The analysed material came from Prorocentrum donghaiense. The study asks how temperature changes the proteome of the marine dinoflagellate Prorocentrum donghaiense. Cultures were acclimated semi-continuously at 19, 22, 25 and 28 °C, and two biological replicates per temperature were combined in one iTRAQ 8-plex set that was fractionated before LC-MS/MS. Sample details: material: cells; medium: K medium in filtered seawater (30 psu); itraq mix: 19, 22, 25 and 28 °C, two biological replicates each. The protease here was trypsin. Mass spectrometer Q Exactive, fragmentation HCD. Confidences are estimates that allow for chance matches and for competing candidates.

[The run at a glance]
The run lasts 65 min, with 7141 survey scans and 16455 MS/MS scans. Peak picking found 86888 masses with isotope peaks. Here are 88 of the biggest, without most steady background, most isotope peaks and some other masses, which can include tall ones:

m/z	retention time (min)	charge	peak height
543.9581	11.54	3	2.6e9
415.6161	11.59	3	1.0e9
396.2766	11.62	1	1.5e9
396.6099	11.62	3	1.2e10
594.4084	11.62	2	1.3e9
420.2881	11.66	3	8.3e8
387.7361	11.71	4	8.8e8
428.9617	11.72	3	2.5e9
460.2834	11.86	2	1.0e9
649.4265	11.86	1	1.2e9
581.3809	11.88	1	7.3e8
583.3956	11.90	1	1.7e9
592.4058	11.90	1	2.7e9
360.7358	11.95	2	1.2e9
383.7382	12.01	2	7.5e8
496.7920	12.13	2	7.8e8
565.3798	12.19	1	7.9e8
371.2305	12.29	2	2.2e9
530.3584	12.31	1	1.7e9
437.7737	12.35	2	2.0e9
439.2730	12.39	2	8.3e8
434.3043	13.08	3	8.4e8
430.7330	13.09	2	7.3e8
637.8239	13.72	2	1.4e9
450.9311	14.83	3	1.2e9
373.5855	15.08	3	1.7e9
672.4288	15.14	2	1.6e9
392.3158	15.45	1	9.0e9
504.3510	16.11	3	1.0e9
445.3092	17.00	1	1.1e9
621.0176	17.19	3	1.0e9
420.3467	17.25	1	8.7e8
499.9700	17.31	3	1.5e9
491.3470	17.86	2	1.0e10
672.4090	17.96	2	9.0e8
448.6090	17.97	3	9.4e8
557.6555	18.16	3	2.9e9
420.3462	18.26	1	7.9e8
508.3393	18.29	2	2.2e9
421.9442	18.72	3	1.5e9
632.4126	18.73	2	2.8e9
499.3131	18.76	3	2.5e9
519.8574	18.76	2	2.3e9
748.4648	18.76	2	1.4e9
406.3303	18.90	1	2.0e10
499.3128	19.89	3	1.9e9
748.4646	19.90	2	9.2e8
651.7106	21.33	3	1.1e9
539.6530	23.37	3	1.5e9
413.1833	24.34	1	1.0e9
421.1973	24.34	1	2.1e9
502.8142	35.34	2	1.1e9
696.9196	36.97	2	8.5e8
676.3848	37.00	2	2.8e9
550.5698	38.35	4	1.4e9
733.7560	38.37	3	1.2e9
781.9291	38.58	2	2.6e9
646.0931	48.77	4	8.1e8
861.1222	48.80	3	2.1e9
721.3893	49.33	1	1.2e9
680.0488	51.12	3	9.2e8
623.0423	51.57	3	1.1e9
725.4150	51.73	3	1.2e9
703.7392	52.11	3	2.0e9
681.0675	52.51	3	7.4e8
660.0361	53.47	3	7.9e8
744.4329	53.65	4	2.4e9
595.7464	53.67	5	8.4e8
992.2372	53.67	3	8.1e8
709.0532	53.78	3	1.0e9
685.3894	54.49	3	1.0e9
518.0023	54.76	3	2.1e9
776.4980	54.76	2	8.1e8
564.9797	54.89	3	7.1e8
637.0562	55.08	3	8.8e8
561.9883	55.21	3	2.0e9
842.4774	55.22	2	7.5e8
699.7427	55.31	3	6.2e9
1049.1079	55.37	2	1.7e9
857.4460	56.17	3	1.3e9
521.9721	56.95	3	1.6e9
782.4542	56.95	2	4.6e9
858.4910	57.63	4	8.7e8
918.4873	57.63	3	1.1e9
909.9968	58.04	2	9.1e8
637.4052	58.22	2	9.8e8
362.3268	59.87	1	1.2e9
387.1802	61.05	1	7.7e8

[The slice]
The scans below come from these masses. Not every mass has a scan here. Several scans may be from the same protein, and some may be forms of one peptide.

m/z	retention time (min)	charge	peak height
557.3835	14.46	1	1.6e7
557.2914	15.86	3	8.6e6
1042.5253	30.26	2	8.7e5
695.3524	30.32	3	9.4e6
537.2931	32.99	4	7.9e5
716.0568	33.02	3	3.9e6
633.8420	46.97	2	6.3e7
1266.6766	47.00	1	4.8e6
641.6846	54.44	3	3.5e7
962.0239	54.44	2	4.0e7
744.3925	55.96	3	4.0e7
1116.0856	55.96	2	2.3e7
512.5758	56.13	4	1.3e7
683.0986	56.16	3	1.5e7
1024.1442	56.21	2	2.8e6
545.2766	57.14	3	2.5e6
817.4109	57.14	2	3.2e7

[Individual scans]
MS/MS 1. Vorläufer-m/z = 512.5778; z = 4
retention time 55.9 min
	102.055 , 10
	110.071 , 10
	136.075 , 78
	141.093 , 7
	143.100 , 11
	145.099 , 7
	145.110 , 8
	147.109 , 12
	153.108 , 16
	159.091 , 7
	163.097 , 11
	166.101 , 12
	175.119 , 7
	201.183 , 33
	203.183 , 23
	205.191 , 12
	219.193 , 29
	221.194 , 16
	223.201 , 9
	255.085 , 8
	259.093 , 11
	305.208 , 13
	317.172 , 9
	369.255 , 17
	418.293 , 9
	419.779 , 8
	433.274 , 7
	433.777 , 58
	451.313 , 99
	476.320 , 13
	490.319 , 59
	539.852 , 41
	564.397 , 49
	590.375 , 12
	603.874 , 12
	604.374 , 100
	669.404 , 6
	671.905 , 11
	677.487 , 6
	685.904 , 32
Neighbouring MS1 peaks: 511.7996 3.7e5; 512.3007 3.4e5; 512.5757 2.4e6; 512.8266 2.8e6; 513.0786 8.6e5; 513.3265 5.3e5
Peak assignments:
  102.06 E immonium
  136.08 Y immonium
  305.21 tag ion
  369.26 b1^2
  433.78 b2^2
  451.31 y1
  490.32 b3^2
  539.85 b4^2
  564.40 y2
  604.37 b5^2
  685.90 b6^2
Likeliest peptide: (itraq8)-K(itraq8)ELVEYLLK(itraq8)
Probability: 0.99

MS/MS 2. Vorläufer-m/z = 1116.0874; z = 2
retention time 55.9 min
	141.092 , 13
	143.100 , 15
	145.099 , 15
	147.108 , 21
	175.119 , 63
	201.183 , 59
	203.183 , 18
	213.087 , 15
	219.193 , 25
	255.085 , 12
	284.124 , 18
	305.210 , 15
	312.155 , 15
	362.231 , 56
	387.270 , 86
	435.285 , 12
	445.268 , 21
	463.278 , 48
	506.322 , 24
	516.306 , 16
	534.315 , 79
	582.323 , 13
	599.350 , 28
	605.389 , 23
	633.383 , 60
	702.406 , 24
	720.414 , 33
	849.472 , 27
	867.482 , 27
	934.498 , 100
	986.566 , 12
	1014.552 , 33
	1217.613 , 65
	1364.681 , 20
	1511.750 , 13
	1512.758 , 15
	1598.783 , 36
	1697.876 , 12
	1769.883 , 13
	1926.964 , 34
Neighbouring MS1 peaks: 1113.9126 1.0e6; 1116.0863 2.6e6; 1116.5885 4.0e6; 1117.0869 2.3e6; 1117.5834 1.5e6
Peak assignments:
  175.12 y1
  213.09 int(PD)
  284.12 int(PAD)
  305.21 tag ion
  312.16 int(PDV)
  362.23 b1
  387.27 y3
  435.29 a2
  445.27 b2-H2O
  463.28 b2
  506.32 a3
  516.31 b3-H2O
  534.32 b3
  582.32 y5-NH3
  599.35 y5
  605.39 a4
  633.38 b4
  702.41 b5-H2O
  720.41 b5
  849.47 b6-H2O
  867.48 b6
  934.50 y8
  1014.55 b7
  1217.61 y11
  1364.68 y12
  1511.75 y13
  1512.76 y13 isotope
  1598.78 y14
Likeliest peptide: (itraq8)-GTAVSFFPADAYTPDVIR
Probability: 0.99

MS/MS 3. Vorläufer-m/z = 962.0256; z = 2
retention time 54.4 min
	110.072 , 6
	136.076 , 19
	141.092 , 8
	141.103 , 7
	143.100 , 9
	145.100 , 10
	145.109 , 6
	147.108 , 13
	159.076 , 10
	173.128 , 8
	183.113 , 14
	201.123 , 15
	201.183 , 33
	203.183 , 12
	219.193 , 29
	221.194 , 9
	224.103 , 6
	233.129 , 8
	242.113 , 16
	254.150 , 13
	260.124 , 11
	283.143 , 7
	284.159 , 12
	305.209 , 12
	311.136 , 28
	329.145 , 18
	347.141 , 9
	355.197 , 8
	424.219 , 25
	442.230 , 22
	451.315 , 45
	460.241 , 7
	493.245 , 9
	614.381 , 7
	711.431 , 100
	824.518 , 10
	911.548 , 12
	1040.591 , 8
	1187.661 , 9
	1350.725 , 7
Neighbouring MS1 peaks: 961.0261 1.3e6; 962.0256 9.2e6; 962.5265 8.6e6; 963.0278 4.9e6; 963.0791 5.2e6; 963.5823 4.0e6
Peak assignments:
  136.08 Y immonium
  159.08 int(SA)
  173.13 a2
  183.11 b2-H2O
  201.12 b2
  242.11 int(SAT-H2O)
  254.15 b3-H2O
  260.12 int(SAT)
  355.20 b4-H2O
  442.23 b5-H2O
  451.32 y1
  460.24 b5
  614.38 y2
  711.43 y3
  824.52 y4
  911.55 y5
  1040.59 y6
  1187.66 y7
  1350.73 y8
Likeliest peptide: ISATSIYFESLPYK(itraq8)
Probability: 0.99

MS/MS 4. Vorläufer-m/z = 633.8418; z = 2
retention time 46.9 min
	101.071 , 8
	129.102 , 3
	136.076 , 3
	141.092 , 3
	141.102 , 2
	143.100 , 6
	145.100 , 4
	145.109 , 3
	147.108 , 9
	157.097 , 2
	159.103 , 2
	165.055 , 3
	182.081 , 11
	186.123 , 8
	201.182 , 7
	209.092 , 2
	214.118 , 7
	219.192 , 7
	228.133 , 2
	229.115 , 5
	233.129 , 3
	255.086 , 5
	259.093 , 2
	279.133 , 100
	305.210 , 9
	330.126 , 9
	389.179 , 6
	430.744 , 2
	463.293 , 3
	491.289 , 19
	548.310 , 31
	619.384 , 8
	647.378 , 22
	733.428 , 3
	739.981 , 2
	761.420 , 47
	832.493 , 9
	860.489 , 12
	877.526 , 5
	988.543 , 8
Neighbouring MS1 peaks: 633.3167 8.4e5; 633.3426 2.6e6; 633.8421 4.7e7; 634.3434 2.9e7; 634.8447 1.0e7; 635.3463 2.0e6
Peak assignments:
  101.07 Q immonium
  129.10 int(GV-CO)
  136.08 Y immonium
  157.10 int(GV)
  182.08 y1
  186.12 int(VN-CO)
  214.12 int(VN)
  228.13 int(VQ)
  279.13 y2
  305.21 tag ion
  389.18 y3-H2O
  463.29 a1
  491.29 b1
  548.31 b2
  619.38 a3
  647.38 b3
  733.43 a4
  761.42 b4
  832.49 a5
  860.49 b5
  988.54 b6
Likeliest peptide: (itraq8)-WGVNVQPY
Probability: 0.99

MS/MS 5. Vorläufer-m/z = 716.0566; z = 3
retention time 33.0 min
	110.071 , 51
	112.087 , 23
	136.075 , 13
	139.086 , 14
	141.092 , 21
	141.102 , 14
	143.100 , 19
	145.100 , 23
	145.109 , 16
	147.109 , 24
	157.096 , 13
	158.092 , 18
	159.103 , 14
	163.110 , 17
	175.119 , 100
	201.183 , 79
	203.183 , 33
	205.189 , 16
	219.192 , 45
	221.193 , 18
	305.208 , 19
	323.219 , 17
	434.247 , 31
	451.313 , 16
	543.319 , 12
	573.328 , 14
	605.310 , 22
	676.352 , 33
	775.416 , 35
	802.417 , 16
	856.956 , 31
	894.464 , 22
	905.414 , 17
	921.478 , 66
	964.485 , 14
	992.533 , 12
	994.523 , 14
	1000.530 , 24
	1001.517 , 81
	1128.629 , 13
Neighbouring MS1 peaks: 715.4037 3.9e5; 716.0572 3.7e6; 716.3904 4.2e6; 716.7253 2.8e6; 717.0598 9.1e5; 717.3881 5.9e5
Peak assignments:
  112.09 R-NH3 immonium
  158.09 y1-NH3
  175.12 y1
  305.21 tag ion
  434.25 b1
  543.32 y5
  573.33 b8^2
  605.31 b3
  676.35 b4
  775.42 b5
  802.42 b12^2
  856.96 y16^2
  894.46 b14^2
  1001.52 y9
  1128.63 b8-NH3
Likeliest peptide: (itraq8)-EGNAVTLRPEMTPSLAR
Probability: 0.99

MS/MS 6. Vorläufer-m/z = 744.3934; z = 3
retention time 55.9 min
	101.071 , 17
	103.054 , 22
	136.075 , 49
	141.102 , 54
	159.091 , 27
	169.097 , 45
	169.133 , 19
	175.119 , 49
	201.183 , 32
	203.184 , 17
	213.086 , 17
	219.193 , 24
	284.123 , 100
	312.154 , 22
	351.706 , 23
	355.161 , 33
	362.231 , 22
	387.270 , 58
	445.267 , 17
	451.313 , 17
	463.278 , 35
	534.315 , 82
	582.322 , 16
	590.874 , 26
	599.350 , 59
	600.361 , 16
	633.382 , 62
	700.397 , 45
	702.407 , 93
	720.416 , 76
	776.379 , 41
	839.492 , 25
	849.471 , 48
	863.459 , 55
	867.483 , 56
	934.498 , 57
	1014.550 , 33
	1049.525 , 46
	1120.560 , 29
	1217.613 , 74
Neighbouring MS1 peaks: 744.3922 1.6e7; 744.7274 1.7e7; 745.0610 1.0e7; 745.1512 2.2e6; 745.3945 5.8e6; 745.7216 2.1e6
The same neutral mass as scan 2, at another charge and at about the same time. Recurring here: scan 2's b5, b6, b7, y1, y3, y5, y8 and y11.
Peak assignments:
  136.08 Y immonium
  141.10 int(PA-CO)
  169.10 int(PA)
  175.12 y1
  213.09 int(PD)
  284.12 int(PAD)
  312.15 int(PDV)
  355.16 int(PADA)
  362.23 b1
  387.27 y3
  445.27 b2-H2O
  463.28 b2
  534.32 b3
  582.32 y5-NH3
  599.35 y5
  633.38 b4
  700.40 y6
  702.41 b5-H2O
  720.42 b5
  839.49 a6
  849.47 b6-H2O
  863.46 y7
  867.48 b6
  934.50 y8
  1014.55 b7
  1049.53 y9
  1120.56 y10
  1217.61 y11
Likeliest peptide: (itraq8)-GTAVSFFPADAYTPDVIR
Probability: 0.99

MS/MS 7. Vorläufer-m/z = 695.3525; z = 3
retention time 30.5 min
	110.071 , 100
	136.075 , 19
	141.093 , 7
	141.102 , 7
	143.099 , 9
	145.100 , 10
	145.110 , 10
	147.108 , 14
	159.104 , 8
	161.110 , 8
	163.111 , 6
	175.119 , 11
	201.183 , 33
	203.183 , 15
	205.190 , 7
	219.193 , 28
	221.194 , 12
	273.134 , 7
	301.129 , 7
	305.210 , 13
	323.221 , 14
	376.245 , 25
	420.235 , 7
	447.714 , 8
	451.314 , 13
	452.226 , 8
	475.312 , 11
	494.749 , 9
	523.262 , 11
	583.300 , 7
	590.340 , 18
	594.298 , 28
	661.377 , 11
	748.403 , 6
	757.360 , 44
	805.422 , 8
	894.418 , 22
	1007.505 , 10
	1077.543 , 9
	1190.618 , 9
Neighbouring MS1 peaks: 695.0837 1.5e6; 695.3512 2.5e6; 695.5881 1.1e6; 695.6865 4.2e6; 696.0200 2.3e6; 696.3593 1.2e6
Peak assignments:
  110.07 H immonium
  136.08 Y immonium
  175.12 y1
  273.13 int(HY-CO)
  301.13 int(HY)
  305.21 tag ion
  376.25 b1
  447.71 y8^2
  452.23 y4
  475.31 b2
  523.26 y5
  583.30 y11^2
  590.34 b3
  594.30 y6
  661.38 b4
  748.40 b5
  757.36 y7
  805.42 b6
  894.42 y8
  1007.51 y9
  1077.54 b9
  1190.62 b10
Likeliest peptide: (itraq8)-AVDASGNSALHYAAGYGR
Probability: 0.99

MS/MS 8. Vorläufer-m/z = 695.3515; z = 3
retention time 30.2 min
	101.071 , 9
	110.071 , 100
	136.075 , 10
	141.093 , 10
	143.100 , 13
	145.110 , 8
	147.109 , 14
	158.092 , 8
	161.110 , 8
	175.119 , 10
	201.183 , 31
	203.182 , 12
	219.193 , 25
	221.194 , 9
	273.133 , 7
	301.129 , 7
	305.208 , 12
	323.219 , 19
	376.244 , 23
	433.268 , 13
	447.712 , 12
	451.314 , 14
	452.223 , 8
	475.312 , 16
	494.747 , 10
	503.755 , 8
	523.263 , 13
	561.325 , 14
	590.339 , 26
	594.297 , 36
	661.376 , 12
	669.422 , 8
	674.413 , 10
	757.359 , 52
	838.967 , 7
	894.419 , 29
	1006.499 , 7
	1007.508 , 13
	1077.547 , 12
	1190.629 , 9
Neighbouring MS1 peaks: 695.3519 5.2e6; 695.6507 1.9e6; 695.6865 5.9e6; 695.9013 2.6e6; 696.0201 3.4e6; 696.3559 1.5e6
Same precursor as scan 7 and at about the same time. The peaks in common include that scan's y1, y4, y5, y6, y7, y8, y8^2 and y9.
Peak assignments:
  110.07 H immonium
  136.08 Y immonium
  158.09 y1-NH3
  175.12 y1
  273.13 int(HY-CO)
  301.13 int(HY)
  376.24 b1
  447.71 y8^2
  452.22 y4
  475.31 b2
  523.26 y5
  590.34 b3
  594.30 y6
  661.38 b4
  757.36 y7
  894.42 y8
  1006.50 b8
  1007.51 y9
  1077.55 b9
  1190.63 b10
Likeliest peptide: (itraq8)-AVDASGNSALHYAAGYGR
Probability: 0.99

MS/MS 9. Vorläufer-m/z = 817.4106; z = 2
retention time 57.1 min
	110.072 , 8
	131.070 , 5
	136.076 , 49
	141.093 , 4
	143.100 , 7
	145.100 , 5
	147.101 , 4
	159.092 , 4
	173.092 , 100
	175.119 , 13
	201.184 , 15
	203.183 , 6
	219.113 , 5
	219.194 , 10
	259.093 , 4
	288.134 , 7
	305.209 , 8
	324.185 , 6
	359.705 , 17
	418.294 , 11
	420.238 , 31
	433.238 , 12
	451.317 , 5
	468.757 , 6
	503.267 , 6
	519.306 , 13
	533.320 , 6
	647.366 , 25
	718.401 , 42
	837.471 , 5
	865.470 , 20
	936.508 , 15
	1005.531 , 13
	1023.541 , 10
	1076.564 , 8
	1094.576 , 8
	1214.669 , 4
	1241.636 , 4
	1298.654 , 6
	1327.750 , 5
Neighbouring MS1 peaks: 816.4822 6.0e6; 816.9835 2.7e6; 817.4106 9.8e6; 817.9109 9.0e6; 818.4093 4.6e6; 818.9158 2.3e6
Peak assignments:
  136.08 Y immonium
  173.09 y2
  219.11 int(AF)
  305.21 tag ion
  420.24 b1
  519.31 b2
  647.37 b3
  718.40 b4
  837.47 a5
  865.47 b5
  936.51 b6
  1005.53 b7-H2O
  1023.54 b7
  1076.56 b8-H2O
  1094.58 b8
  1241.64 b9
  1298.65 b10
Likeliest peptide: (itraq8)-DVQAFASAFGYPG
Probability: 0.99

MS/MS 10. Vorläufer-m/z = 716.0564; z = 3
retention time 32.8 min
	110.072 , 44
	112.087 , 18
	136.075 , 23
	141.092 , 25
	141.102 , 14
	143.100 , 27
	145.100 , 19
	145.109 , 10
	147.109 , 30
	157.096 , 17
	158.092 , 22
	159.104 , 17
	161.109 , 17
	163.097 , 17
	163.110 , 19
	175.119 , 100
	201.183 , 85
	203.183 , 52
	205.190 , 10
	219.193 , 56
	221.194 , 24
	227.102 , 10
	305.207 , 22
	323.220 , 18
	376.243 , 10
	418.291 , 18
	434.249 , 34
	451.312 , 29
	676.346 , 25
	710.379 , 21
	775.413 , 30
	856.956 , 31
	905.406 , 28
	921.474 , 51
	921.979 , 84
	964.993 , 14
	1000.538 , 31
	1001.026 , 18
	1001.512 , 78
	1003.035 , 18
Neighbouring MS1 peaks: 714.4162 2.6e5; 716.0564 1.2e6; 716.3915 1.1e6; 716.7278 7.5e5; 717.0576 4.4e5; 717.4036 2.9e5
The same precursor as scan 5 and at about the same time. Shared peaks include that scan's b1, b4, b5, y1, y9 and y16^2.
Peak assignments:
  112.09 R-NH3 immonium
  158.09 y1-NH3
  175.12 y1
  305.21 tag ion
  434.25 b1
  676.35 b4
  710.38 precursor-NH3^3
  775.41 b5
  856.96 y16^2
  1001.51 y9
Likeliest peptide: (itraq8)-EGNAVTLRPEMTPSLAR
Probability: 0.90

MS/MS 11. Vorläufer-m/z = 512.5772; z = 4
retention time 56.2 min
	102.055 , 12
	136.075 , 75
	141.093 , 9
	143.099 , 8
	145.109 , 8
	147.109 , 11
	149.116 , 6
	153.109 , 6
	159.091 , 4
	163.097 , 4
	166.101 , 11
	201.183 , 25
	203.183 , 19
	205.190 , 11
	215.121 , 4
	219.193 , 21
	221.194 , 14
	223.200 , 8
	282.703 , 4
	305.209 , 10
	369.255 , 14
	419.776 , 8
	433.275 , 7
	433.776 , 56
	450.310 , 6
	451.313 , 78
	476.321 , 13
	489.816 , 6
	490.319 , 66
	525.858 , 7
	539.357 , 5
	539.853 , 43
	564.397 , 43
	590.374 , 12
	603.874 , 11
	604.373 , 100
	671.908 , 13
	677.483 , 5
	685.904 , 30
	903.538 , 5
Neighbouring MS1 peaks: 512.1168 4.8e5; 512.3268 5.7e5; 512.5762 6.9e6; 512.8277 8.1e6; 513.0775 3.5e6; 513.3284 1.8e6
The same precursor as scan 1 and at about the same time. Shared peaks include that scan's b1^2, b2^2, b3^2, b4^2, b5^2, b6^2, y1 and y2.
Peak assignments:
  102.06 E immonium
  136.08 Y immonium
  282.70 y2^2
  305.21 tag ion
  369.26 b1^2
  433.78 b2^2
  451.31 y1
  490.32 b3^2
  539.85 b4^2
  564.40 y2
  604.37 b5^2
  677.48 y3
  685.90 b6^2
Likeliest peptide: (itraq8)-K(itraq8)ELVEYLLK(itraq8)
Probability: 0.99

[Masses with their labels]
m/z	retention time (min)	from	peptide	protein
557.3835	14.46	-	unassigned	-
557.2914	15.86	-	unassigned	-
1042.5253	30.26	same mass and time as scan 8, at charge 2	(itraq8)-AVDASGNSALHYAAGYGR	Ankyrin repeat domain-containing protein (A0ABN9XTP6)
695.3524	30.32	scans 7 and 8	(itraq8)-AVDASGNSALHYAAGYGR	Ankyrin repeat domain-containing protein (A0ABN9XTP6)
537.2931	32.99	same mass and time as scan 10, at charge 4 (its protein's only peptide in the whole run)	(itraq8)-EGNAVTLRPEMTPSLAR	histidine--tRNA ligase (A0ABN9X0T0) (rests on one peptide)
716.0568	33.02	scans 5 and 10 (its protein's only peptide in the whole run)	(itraq8)-EGNAVTLRPEMTPSLAR	histidine--tRNA ligase (A0ABN9X0T0) (rests on one peptide)
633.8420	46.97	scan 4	(itraq8)-WGVNVQPY	Serine hydroxymethyltransferase (A0ABN9RD96)
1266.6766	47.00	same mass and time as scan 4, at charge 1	(itraq8)-WGVNVQPY	Serine hydroxymethyltransferase (A0ABN9RD96)
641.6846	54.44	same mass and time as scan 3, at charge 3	ISATSIYFESLPYK(itraq8)	Serine hydroxymethyltransferase (A0ABN9RD96)
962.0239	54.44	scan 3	ISATSIYFESLPYK(itraq8)	Serine hydroxymethyltransferase (A0ABN9RD96)
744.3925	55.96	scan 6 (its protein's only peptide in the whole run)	(itraq8)-GTAVSFFPADAYTPDVIR	RNA helicase (A0ABN9T6G5) (rests on one peptide)
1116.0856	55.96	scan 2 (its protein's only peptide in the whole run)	(itraq8)-GTAVSFFPADAYTPDVIR	RNA helicase (A0ABN9T6G5) (rests on one peptide)
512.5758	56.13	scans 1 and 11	(itraq8)-K(itraq8)ELVEYLLK(itraq8)	Ankyrin repeat domain-containing protein (A0ABN9XTP6)
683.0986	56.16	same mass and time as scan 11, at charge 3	(itraq8)-K(itraq8)ELVEYLLK(itraq8)	Ankyrin repeat domain-containing protein (A0ABN9XTP6)
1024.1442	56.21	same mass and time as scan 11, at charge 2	(itraq8)-K(itraq8)ELVEYLLK(itraq8)	Ankyrin repeat domain-containing protein (A0ABN9XTP6)
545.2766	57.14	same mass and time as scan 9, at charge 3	(itraq8)-DVQAFASAFGYPG	a variant or close relative of Serine hydroxymethyltransferase (A0ABN9RD96)
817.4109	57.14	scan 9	(itraq8)-DVQAFASAFGYPG	a variant or close relative of Serine hydroxymethyltransferase (A0ABN9RD96)

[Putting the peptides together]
- Scans 1, 7, 8 and 11: 2 peptides of Ankyrin repeat domain-containing protein (PCOR1329_LOCUS79571, A0ABN9XTP6, Prorocentrum cordatum). These scans cover residues 206-232 of its 366 residues.
- Scans 3, 4 and 9: 3 peptides of Serine hydroxymethyltransferase (PCOR1329_LOCUS19714, A0ABN9RD96, Prorocentrum cordatum) or of its close relatives.